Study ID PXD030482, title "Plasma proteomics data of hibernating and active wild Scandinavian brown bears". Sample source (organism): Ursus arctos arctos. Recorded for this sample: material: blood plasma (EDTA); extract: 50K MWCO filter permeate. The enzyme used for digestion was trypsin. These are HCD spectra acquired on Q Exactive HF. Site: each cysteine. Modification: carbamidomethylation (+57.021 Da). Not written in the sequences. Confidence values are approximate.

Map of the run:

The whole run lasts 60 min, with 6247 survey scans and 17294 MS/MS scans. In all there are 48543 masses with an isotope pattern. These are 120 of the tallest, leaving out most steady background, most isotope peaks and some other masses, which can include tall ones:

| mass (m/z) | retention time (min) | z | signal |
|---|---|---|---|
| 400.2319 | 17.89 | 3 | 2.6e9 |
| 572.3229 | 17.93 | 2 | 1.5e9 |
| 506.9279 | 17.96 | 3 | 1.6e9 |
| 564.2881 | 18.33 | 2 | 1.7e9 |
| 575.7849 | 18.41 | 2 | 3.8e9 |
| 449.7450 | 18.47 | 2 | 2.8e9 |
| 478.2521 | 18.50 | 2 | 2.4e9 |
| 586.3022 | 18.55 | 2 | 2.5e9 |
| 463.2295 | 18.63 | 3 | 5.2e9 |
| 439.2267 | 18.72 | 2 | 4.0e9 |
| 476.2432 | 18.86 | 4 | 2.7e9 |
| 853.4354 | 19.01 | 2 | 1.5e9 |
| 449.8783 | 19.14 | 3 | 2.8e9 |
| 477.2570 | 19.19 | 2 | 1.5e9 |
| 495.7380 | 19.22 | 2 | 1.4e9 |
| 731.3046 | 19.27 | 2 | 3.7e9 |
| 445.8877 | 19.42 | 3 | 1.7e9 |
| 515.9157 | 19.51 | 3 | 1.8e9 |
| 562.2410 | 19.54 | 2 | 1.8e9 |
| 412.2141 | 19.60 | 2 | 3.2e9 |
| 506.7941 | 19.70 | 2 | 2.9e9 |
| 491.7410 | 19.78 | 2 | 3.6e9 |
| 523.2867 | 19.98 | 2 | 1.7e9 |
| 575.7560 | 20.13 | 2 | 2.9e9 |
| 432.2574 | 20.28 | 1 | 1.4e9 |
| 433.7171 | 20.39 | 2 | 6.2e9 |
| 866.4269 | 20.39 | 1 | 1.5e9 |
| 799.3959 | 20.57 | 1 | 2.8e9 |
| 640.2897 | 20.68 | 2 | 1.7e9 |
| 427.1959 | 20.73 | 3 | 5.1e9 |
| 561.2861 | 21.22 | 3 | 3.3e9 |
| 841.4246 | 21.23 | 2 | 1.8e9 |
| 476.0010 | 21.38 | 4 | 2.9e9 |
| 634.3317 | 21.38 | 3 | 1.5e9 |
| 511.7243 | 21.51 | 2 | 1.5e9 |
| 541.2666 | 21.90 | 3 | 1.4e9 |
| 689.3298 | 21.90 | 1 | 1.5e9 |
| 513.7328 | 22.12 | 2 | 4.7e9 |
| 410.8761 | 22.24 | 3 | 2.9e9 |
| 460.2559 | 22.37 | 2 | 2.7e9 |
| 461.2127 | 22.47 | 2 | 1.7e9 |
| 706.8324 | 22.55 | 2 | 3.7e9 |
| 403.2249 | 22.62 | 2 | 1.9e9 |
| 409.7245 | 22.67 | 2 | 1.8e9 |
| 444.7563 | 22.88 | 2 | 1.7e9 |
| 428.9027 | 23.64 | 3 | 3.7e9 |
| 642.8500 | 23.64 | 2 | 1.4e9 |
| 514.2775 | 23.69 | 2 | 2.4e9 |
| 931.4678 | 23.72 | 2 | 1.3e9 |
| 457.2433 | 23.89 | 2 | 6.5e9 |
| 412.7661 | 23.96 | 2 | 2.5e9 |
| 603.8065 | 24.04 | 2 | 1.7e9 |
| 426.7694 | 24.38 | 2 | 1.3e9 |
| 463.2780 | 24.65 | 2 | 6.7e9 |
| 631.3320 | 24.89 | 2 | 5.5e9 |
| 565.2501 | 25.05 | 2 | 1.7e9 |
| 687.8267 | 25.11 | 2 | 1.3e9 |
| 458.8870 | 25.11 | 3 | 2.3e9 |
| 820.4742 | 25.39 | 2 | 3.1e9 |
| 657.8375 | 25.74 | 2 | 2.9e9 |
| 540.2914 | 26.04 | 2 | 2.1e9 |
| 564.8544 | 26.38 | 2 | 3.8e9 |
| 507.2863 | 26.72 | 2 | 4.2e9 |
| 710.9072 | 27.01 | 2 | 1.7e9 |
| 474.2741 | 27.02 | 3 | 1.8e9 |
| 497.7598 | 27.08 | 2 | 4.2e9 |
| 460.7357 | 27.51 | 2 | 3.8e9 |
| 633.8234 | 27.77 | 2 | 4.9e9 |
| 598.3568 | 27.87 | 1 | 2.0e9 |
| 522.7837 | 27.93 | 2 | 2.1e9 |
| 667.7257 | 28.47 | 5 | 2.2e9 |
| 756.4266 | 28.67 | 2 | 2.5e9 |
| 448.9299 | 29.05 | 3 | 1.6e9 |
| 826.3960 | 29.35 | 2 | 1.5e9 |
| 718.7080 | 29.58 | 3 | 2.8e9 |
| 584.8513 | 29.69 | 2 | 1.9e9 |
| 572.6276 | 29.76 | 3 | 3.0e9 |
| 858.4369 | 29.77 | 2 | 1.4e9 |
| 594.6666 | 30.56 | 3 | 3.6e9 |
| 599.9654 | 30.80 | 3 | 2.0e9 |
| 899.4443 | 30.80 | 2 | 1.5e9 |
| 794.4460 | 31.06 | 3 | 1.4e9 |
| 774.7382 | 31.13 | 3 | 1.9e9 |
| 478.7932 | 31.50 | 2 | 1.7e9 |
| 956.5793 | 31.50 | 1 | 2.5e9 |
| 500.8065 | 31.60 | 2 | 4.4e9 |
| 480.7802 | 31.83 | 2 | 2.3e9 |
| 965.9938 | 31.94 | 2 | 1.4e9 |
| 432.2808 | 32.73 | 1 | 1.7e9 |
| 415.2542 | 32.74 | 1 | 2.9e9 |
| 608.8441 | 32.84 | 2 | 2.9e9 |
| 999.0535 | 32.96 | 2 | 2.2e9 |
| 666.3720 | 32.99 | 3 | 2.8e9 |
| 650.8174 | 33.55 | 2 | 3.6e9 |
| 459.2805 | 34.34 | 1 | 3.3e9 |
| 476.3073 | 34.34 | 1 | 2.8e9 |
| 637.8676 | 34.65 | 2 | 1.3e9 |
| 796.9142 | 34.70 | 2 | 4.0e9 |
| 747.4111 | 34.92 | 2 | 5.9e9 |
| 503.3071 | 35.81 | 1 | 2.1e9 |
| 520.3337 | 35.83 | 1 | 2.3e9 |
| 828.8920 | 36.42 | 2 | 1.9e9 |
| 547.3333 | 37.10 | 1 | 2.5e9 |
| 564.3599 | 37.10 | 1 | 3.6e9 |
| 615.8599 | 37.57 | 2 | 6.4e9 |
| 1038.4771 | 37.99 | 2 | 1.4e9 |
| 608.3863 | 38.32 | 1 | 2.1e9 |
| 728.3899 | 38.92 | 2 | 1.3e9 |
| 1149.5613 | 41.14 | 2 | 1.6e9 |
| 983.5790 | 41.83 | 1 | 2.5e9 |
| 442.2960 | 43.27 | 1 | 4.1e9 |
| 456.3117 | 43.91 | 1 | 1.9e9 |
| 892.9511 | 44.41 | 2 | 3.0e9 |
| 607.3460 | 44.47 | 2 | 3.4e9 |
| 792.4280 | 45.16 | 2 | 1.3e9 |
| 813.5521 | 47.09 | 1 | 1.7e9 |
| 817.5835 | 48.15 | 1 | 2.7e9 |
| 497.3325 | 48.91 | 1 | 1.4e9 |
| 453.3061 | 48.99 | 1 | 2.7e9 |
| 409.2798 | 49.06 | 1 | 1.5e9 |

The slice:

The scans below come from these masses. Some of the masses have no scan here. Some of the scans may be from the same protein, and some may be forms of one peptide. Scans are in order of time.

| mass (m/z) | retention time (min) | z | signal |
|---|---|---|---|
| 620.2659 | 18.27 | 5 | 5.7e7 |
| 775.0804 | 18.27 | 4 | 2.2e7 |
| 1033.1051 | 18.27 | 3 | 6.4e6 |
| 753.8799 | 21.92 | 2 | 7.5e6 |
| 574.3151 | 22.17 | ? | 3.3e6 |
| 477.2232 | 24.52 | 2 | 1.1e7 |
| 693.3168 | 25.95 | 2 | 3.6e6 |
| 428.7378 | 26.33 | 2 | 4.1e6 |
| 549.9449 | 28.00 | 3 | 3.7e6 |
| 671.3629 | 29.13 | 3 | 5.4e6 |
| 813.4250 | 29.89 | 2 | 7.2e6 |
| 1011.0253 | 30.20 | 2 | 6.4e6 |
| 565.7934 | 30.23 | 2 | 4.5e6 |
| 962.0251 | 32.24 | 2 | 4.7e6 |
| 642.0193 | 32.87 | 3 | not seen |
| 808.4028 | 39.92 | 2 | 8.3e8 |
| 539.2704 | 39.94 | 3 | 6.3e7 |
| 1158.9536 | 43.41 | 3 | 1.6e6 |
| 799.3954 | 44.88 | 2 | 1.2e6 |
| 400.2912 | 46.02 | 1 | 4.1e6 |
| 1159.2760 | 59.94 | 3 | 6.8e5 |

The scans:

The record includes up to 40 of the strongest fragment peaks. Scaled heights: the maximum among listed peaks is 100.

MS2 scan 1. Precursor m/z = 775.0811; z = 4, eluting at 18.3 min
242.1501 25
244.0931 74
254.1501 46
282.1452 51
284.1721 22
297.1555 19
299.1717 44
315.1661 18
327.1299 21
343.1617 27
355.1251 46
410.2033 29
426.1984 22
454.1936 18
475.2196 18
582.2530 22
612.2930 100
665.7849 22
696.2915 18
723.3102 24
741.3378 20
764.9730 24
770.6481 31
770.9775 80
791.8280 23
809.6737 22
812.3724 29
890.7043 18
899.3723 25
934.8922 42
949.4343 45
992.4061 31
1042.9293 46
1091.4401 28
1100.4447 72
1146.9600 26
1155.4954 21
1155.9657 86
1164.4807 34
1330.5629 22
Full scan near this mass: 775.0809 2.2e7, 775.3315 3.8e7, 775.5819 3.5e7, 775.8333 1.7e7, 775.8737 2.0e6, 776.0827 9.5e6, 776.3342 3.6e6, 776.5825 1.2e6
Peak assignments:
mz,ion
284.1721,y2 +HK
612.2930,y5 +PAC
741.3378,y6 +E
812.3724,y7 +A
949.4343,y8 +H
475.2196,y8 2+
1330.5629,y11 +HED
665.7849,y11 2+
791.8280,y13 2+ +HD
899.3723,y15 2+ +SQ
934.8922,y16 2+ +A
992.4061,y17 2+ +D
1042.9293,y18 2+ +T
1100.4447,y19 2+ +D
1164.4807,y20 2+ +Q
809.6737,y21 3+ +V
890.7043,y24 3+ +GDA
1091.4401,y19-H2O 2+
1155.9657,y20-NH3 2+
282.1452,b3-H2O
410.2033,b4-H2O
582.2530,b6-H2O
242.1501,internal LQ
244.0931,internal QD
299.1717,internal GLQ
343.1617,internal VQD
Interpretation: EGLQGDAVQDTDASQHDHEDHAEPACHK
Confidence: 0.99
Protein: Alpha-1-antitrypsin (LOC103669781, A0A384CND2, Ursus maritimus)

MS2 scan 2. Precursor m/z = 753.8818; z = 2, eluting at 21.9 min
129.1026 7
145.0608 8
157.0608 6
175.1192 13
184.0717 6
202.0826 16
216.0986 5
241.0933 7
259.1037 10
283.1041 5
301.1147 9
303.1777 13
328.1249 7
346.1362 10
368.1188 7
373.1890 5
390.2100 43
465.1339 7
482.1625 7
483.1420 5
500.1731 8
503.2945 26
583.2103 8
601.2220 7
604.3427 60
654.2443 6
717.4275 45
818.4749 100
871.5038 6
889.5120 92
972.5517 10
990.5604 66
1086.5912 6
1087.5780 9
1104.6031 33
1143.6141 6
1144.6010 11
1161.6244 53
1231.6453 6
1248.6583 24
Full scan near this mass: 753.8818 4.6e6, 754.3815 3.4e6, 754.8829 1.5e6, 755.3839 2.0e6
Peak assignments:
mz,ion
175.1192,y1 +R
303.1777,y3 +GA
390.2100,y4 +S
503.2945,y5 +I
604.3427,y6 +T
717.4275,y7 +L
818.4749,y8 +T
889.5120,y9 +A
990.5604,y10 +T
1104.6031,y11 +N
1161.6244,y12 +G
1248.6583,y13 +S
145.0608,b2 +GS
259.1037,b3 +N
346.1362,b4 +S
871.5038,y9-H2O
972.5517,y10-H2O
1086.5912,y11-H2O
1087.5780,y11-NH3
1143.6141,y12-H2O
1144.6010,y12-NH3
241.0933,b3-H2O
328.1249,b4-H2O
500.1731,b6-NH3
601.2220,b7-NH3
184.0717,internal SN-H2O
202.0826,internal SN
216.0986,internal NT
Interpretation: GSNSGNTATLTISGAR
Confidence: 0.99
Protein: Ig-like domain-containing protein (A0A452QLV6, Ursus americanus)

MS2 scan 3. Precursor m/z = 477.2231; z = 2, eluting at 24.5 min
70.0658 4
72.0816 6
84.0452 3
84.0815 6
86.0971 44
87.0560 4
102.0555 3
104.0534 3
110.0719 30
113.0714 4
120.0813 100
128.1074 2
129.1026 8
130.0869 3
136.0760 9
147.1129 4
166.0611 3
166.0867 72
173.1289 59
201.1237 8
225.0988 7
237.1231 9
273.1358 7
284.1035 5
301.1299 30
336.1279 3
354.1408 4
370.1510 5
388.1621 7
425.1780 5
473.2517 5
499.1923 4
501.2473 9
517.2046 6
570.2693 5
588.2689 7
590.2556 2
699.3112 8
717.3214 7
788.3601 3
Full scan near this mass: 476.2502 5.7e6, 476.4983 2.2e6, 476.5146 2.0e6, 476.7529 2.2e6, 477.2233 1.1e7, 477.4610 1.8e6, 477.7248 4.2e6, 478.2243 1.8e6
Peak assignments:
mz,ion
166.0867,y1 +F
237.1231,y2 +A
590.2556,y5 +HSE
201.1237,b2 +SL
501.2473,b4 +YH
717.3214,b6 +SE
788.3601,b7 +A
570.2693,b5-H2O
699.3112,b6-H2O
173.1289,a2
473.2517,a4
225.0988,internal HS
273.1358,internal YH-CO
301.1299,internal YH
336.1279,internal HSE-H2O
354.1408,internal HSE
370.1510,internal YHS-H2O
388.1621,internal YHS
425.1780,internal HSEA
517.2046,internal YHSE
84.0452,Imm-E-H2O
86.0971,Imm-L/I
102.0555,Imm-E
110.0719,Imm-H
120.0813,Imm-F
136.0760,Imm-Y
Interpretation: SLYHSEAF
Confidence: 0.99
Protein: Alpha-1-antitrypsin (LOC103669781, A0A384CND2, Ursus maritimus)

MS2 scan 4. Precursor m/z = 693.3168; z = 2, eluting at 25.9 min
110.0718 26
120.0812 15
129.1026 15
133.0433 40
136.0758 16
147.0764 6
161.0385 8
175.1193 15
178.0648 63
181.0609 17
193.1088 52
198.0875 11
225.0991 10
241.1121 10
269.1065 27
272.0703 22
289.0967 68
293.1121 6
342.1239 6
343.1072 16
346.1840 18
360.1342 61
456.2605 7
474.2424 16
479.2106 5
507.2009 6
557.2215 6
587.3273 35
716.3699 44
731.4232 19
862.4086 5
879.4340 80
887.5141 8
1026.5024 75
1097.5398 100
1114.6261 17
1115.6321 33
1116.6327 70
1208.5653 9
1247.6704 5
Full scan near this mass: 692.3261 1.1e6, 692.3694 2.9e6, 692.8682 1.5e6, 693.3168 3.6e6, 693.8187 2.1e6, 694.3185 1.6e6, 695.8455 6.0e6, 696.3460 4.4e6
Peak assignments:
mz,ion
175.1193,y1 +R
346.1840,y3 +GN
474.2424,y4 +Q
587.3273,y5 +L
716.3699,y6 +E
879.4340,y7 +Y
1026.5024,y8 +F
1097.5398,y9 +A
289.0967,b2 +CQ
360.1342,b3 +A
507.2009,b4 +F
862.4086,y7-NH3
1208.5653,y10-NH3
272.0703,b2-NH3
342.1239,b3-H2O
343.1072,b3-NH3
133.0433,a1
479.2106,a4
293.1121,internal YE
120.0812,Imm-F
136.0758,Imm-Y
Interpretation: CQAFYELQGNR
Confidence: 0.99
Protein: LOW QUALITY PROTEIN: complement factor H-like (LOC103669361, A0A384CM87, Ursus maritimus)

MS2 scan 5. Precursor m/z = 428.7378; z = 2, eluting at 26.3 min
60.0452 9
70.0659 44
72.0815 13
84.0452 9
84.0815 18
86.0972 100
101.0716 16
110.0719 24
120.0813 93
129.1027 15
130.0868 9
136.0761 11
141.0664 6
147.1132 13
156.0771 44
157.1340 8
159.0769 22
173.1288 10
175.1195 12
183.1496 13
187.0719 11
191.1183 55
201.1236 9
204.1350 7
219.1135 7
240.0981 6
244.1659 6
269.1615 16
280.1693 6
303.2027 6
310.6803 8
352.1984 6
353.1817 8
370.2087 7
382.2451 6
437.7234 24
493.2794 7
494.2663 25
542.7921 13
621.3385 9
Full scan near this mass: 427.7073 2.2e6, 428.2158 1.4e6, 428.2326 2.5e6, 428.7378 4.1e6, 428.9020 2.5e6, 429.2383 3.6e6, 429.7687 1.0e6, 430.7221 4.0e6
Peak assignments:
mz,ion
156.0771,y1 +H
269.1615,y2 +L
382.2451,y3 +L
219.1135,b2 +AF
493.2794,y4-NH3
621.3385,y5-NH3
191.1183,a2
370.2087,internal QQL
84.0452,Imm-Q-NH3
86.0972,Imm-L/I
101.0716,Imm-Q
110.0719,Imm-H
120.0813,Imm-F
Interpretation: AFQQLLH
Confidence: 0.90
Protein: Alpha-1-antitrypsin (LOC103669781, A0A384CND2, Ursus maritimus)

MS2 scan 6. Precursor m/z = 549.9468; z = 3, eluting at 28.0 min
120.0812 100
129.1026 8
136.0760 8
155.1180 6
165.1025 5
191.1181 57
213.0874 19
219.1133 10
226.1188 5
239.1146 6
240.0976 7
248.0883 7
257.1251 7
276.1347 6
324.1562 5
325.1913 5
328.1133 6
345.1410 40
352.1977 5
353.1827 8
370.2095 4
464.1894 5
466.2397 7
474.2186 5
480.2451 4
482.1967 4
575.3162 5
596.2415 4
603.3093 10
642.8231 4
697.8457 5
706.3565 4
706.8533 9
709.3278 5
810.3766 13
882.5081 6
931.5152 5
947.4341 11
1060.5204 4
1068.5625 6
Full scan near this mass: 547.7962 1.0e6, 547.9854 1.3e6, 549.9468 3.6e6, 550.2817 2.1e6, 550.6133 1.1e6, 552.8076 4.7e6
Relative to scan 5, this peptide measures about 791.36 Da heavier. Shared peaks include that scan's b2. Shifted by that mass: scan 5's y1 to 947.4341 (y8 here), y2 to 1060.5204 (y9 here).
Peak assignments:
mz,ion
248.0883,y2 +DN
345.1410,y3 +P
482.1967,y4 +H
596.2415,y5 +N
709.3278,y6 +L
810.3766,y7 +T
947.4341,y8 +H
474.2186,y8 2+
1060.5204,y9 +L
219.1133,b2 +AF
328.1133,y3-NH3
464.1894,y4-H2O
642.8231,y11-NH3 2+
706.3565,y12-H2O 2+
706.8533,y12-NH3 2+
191.1181,a2
213.0874,internal PD
239.1146,internal HT
257.1251,internal QQ
276.1347,internal FQ
352.1977,internal LHT
370.2095,internal QQL
466.2397,internal HTLN
120.0812,Imm-F
Interpretation: AFQQLLHTLNHPDN
Confidence: 0.99
Protein: Alpha-1-antitrypsin (LOC103669781, A0A384CND2, Ursus maritimus)

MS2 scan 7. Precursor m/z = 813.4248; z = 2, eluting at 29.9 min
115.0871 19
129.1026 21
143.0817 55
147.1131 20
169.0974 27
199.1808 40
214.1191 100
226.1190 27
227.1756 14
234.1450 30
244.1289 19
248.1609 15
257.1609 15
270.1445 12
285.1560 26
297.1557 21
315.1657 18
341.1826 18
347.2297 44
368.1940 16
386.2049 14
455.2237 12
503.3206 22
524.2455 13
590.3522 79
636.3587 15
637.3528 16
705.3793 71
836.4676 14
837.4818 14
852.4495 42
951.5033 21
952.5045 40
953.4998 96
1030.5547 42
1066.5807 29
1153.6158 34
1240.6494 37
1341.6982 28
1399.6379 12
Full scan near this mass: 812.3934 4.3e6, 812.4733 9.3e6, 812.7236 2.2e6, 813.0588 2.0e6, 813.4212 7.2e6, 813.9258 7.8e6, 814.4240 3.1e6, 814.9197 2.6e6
Peak assignments: no ion series assigned
Interpretation: unknown

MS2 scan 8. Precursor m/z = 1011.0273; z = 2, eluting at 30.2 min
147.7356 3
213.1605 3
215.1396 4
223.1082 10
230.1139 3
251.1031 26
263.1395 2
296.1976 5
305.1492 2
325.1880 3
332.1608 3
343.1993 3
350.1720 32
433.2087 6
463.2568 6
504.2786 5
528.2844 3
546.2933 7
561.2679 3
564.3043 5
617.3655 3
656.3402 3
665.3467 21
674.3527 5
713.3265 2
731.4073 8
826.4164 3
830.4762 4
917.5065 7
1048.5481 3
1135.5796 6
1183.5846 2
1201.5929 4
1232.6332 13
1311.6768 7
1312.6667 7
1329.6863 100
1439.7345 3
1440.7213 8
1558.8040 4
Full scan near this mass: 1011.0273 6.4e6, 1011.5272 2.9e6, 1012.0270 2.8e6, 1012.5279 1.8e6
Peak assignments:
mz,ion
504.2786,y5
617.3655,y6 +L
731.4073,y7 +N
830.4762,y8 +V
917.5065,y9 +S
1048.5481,y10 +M
1135.5796,y11 +S
1232.6332,y12 +P
1329.6863,y13 +P
665.3467,y13 2+
1558.8040,y15 +TQ
251.1031,b2 +SY
350.1720,b3 +V
463.2568,b4 +L
564.3043,b5 +T
1311.6768,y13-H2O
1312.6667,y13-NH3
656.3402,y13-H2O 2+
1439.7345,y14-H2O
1440.7213,y14-NH3
332.1608,b3-H2O
546.2933,b5-H2O
674.3527,b6-H2O
223.1082,a2
213.1605,internal VL
215.1396,internal LT
230.1139,internal TQ
263.1395,internal YV
325.1880,internal LTQ-H2O
343.1993,internal LTQ
Interpretation: SYVLTQPPSMSVNLGQTAK
Confidence: 0.99
Protein: Ig-like domain-containing protein (A0A452QLV6, Ursus americanus)

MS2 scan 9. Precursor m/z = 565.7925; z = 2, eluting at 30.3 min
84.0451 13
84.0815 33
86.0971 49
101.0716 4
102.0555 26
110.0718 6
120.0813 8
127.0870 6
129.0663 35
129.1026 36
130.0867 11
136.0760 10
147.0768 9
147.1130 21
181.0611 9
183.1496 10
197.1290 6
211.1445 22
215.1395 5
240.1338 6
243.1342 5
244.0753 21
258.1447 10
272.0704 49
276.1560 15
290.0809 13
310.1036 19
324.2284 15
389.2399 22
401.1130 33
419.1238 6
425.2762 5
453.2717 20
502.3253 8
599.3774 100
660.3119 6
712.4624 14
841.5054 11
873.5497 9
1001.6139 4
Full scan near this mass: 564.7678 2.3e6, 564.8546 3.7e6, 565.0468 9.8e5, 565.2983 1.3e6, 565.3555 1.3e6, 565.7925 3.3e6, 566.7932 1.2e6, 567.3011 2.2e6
Peak assignments:
mz,ion
147.1130,y1 +K
276.1560,y2 +E
389.2399,y3 +L
502.3253,y4 +L
599.3774,y5 +P
712.4624,y6 +I
841.5054,y7 +E
290.0809,b2 +EC
419.1238,b3 +E
129.1026,y1-H2O
130.0867,y1-NH3
258.1447,y2-H2O
272.0704,b2-H2O
401.1130,b3-H2O
102.0555,a1
183.1496,internal IP-CO
211.1445,internal IP
215.1395,internal EI-CO
243.1342,internal EI
324.2284,internal IPL
453.2717,internal EIPL
84.0451,Imm-E-H2O
84.0815,Imm-K-NH3
86.0971,Imm-L/I
Interpretation: ECEIPLLEK
Confidence: 0.99
Protein: LOW QUALITY PROTEIN: complement factor H-like (LOC103669361, A0A384CM87, Ursus maritimus)

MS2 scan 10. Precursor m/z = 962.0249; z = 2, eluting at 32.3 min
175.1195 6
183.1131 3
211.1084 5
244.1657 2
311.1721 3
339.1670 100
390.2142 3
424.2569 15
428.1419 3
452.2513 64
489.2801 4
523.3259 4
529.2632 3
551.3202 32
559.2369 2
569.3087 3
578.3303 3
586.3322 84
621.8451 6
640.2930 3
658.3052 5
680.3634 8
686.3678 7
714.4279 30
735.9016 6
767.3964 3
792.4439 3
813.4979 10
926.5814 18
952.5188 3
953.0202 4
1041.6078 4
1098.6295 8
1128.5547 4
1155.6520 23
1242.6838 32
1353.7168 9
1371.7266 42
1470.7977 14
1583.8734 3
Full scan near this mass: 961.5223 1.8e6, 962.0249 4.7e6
Peak assignments: no ion series assigned
Interpretation: no reliable match

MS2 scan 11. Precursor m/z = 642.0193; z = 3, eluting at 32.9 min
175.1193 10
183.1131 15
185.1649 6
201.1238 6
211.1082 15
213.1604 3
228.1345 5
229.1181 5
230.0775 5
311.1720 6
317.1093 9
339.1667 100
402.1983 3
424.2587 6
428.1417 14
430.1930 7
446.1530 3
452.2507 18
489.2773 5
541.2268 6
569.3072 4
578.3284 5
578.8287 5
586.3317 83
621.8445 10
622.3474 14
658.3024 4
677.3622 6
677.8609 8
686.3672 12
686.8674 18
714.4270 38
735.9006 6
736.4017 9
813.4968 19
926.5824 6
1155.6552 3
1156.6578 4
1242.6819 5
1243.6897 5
Peak assignments:
mz,ion
175.1193,y1 +R
1155.6552,y11
578.3284,y11 2+
1242.6819,y12 +S
621.8445,y12 2+
686.3672,y13 2+ +E
677.3622,y13-H2O 2+
578.8287,y11 2+ M+1
622.3474,y12 2+ M+1
677.8609,y13-H2O 2+ M+1
686.8674,y13 2+ M+1
1156.6578,y11 M+1
1243.6897,y12 M+1
Interpretation: VPEKPESRKAP(ox)GGAMVPR isolated at M+2
Confidence: 0.20
Alternative assignments: VPEKPESRKAPGGAM(ox)VPR isolated at M+2 (prob. 0.15); none of these (prob. 0.65)
The peaks do not settle the modification site.
Protein: Spliceosome associated factor 3, U4/U6 recycling protein (SART3, A0A452SF94, Ursus americanus), if the peptide is right

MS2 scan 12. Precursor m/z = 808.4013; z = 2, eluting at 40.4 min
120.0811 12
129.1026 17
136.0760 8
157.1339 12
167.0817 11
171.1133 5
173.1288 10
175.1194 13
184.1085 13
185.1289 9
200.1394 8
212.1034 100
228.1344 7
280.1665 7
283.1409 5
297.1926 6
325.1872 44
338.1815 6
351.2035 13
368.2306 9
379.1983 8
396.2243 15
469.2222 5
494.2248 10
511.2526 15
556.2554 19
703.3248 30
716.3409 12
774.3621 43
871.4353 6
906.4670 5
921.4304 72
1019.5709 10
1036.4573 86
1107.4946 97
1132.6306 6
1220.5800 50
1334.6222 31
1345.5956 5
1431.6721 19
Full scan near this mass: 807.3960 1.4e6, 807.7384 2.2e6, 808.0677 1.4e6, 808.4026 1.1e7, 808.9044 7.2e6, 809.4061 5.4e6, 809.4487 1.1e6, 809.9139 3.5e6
Peak assignments:
mz,ion
175.1194,y1 +R
338.1815,y2 +Y
469.2222,y3 +M
556.2554,y4 +S
703.3248,y5 +F
774.3621,y6 +A
921.4304,y7 +F
1036.4573,y8 +D
1107.4946,y9 +A
1220.5800,y10 +L
1334.6222,y11 +N
1431.6721,y12 +P
716.3409,y12 2+
185.1289,b2 +IA
396.2243,b4 +PN
379.1983,b4-NH3
157.1339,a2
368.2306,a4
184.1085,internal PN-CO
200.1394,internal NL-CO
212.1034,internal PN
228.1344,internal NL
283.1409,internal APN
325.1872,internal PNL
511.2526,internal PNLAD
120.0811,Imm-F
136.0760,Imm-Y
Interpretation: IAPNLADFAFSMYR
Confidence: 0.99
Protein: Alpha-1-antitrypsin (LOC103669781, A0A384CND2, Ursus maritimus)

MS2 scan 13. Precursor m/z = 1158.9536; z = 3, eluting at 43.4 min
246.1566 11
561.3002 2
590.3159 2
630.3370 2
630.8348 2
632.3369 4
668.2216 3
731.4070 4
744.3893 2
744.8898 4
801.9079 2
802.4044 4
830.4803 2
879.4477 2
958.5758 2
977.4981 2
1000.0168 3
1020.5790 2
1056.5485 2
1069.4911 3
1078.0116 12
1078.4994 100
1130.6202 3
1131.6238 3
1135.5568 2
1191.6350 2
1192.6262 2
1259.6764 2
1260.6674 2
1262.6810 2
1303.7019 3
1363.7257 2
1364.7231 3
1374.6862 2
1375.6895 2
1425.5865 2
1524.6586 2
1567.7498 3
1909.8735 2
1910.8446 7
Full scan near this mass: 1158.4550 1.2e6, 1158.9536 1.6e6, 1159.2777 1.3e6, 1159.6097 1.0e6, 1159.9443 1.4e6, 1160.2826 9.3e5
Peak assignments:
mz,ion
590.3159,y5
1020.5790,y9
1191.6350,y11 +GN
1262.6810,y12 +A
1363.7257,y13 +T
1303.7019,b11
879.4477,b15 2+
1000.0168,b17 2+ +LQ
1056.5485,b18 2+ +L
1259.6764,y23-H2O 2+
1364.7231,y13 M+1
Interpretation: AFQQLLHTLNHPDNQLQLTAGNGLFISENIK
Confidence: 0.90
Protein: Alpha-1-antitrypsin (LOC103669781, A0A384CND2, Ursus maritimus)

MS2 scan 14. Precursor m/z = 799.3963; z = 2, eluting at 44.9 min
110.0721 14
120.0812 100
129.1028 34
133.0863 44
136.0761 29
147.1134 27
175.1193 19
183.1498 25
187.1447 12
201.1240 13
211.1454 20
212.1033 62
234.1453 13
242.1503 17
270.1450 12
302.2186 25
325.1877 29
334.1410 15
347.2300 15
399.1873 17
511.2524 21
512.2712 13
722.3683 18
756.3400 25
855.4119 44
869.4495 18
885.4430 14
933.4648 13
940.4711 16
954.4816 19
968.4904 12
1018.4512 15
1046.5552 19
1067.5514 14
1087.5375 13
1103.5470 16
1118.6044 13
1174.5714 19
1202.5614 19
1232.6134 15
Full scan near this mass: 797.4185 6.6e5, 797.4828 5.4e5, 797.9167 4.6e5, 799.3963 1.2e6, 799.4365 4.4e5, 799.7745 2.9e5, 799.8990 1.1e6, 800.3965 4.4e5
Peak assignments:
mz,ion
175.1193,y1 +R
756.3400,y6
1018.4512,y8 +DF
1202.5614,y10 +LA
325.1877,internal PNL
334.1410,internal ADF
511.2524,internal PNLAD
120.0812,Imm-F
136.0761,Imm-Y
Interpretation: IAPNLADFAFS(-h2o)MYR
Confidence: 0.30
Alternative assignments: none of these (prob. 0.70)
Protein: Alpha-1-antitrypsin (LOC103669781, A0A384CND2, Ursus maritimus), if the peptide is right

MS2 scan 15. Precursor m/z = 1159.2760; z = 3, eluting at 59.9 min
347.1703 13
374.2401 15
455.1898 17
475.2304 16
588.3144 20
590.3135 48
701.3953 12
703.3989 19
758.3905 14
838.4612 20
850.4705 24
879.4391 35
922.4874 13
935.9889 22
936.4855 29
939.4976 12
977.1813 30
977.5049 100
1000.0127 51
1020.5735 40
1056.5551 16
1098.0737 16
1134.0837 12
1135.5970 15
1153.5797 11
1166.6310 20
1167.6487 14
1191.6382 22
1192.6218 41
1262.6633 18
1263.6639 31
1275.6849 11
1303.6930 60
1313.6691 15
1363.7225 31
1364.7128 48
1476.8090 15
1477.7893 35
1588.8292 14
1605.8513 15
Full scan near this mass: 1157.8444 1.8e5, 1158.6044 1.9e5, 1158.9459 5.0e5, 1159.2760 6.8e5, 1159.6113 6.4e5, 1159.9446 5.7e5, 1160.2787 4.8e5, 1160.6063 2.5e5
Relative to scan 13, the neutral mass is about 0.97 Da heavier. Shared peaks include scan 13's b11, b15 2+, b17 2+, b18 2+, y5 and y9. Shifted by that mass: scan 13's y11 to 1192.6218, y12 to 1263.6639, y13 to 1364.7128.
Peak assignments:
mz,ion
374.2401,y3 +NIK
590.3135,y5 +SE
703.3989,y6 +I
850.4705,y7 +F
1020.5735,y9 +GL
1135.5970,y10 +N(deam)
1192.6218,y11 +G
1263.6639,y12 +A
1364.7128,y13 +T
1477.7893,y14 +L
1605.8513,y15 +Q
347.1703,b3 +AFQ
475.2304,b4 +Q
588.3144,b5 +L
701.3953,b6 +L
838.4612,b7 +H
939.4976,b8 +T
1166.6310,b10 +LN
1303.6930,b11 +H
758.3905,b13 2+ +PD
879.4391,b15 2+ +NQ
935.9889,b16 2+ +L
1000.0127,b17 2+ +Q
1056.5551,b18 2+ +L
1313.6691,b24 2+
1588.8292,y15-NH3
922.4874,b8-NH3
1098.0737,b19-H2O 2+
1134.0837,b20-NH3 2+
455.1898,internal PDNQ
936.4855,b16 2+ M+1
Interpretation: AFQQLLHTLNHPDNQLQLTAGN(deam)GLFISENIK
Confidence: 0.99
Protein: Alpha-1-antitrypsin (LOC103669781, A0A384CND2, Ursus maritimus)

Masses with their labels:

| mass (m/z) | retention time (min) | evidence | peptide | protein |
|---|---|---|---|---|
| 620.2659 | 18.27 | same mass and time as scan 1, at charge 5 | EGLQGDAVQDTDASQHDHEDHAEPACHK | Alpha-1-antitrypsin (A0A384CND2) |
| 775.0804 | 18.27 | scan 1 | EGLQGDAVQDTDASQHDHEDHAEPACHK | Alpha-1-antitrypsin (A0A384CND2) |
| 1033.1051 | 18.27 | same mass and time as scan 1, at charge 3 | EGLQGDAVQDTDASQHDHEDHAEPACHK | Alpha-1-antitrypsin (A0A384CND2) |
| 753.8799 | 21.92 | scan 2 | GSNSGNTATLTISGAR | Ig-like domain-containing protein (A0A452QLV6) |
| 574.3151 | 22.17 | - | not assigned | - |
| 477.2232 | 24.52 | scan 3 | SLYHSEAF | Alpha-1-antitrypsin (A0A384CND2) |
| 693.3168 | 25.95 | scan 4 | CQAFYELQGNR | LOW QUALITY PROTEIN: complement factor H-like (A0A384CM87) |
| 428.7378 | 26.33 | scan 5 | AFQQLLH | Alpha-1-antitrypsin (A0A384CND2) |
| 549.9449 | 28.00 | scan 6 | AFQQLLHTLNHPDN | Alpha-1-antitrypsin (A0A384CND2) |
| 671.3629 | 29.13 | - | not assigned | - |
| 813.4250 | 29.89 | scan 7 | not assigned | - |
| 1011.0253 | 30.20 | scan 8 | SYVLTQPPSMSVNLGQTAK | Ig-like domain-containing protein (A0A452QLV6) |
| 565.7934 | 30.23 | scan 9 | ECEIPLLEK | LOW QUALITY PROTEIN: complement factor H-like (A0A384CM87) |
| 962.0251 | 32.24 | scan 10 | not assigned | - |
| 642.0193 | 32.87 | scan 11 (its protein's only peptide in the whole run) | VPEKPESRKAP(ox)GGAMVPR isolated at M+2 (only a guess) | SART3, if the peptide is right (rests on one peptide) |
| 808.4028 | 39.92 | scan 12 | IAPNLADFAFSMYR | Alpha-1-antitrypsin (A0A384CND2) |
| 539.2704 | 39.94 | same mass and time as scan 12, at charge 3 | IAPNLADFAFSMYR | Alpha-1-antitrypsin (A0A384CND2) |
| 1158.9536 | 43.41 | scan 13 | AFQQLLHTLNHPDNQLQLTAGNGLFISENIK | Alpha-1-antitrypsin (A0A384CND2) |
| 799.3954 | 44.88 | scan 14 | IAPNLADFAFS(-h2o)MYR (only a guess) | Alpha-1-antitrypsin (A0A384CND2), if the peptide is right |
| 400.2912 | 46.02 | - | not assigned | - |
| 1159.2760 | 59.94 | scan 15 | AFQQLLHTLNHPDNQLQLTAGN(deam)GLFISENIK | Alpha-1-antitrypsin (A0A384CND2) |

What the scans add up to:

- Scans 1, 3, 5, 6, 12, 13 and 15: 6 peptides of Alpha-1-antitrypsin (LOC103669781, A0A384CND2, Ursus maritimus). These scans cover residues 25-66, 122-152 and 163-170 of its 421 residues. Scan 14 may belong here too.
- Scans 2 and 8: 2 peptides of Ig-like domain-containing protein (A0A452QLV6, Ursus americanus). These scans cover residues 3-21 and 65-80 of its 106 residues.
- Scans 4 and 9: 2 peptides of LOW QUALITY PROTEIN: complement factor H-like (LOC103669361, A0A384CM87, Ursus maritimus). These scans cover residues 88-96 and 600-610 of its 756 residues.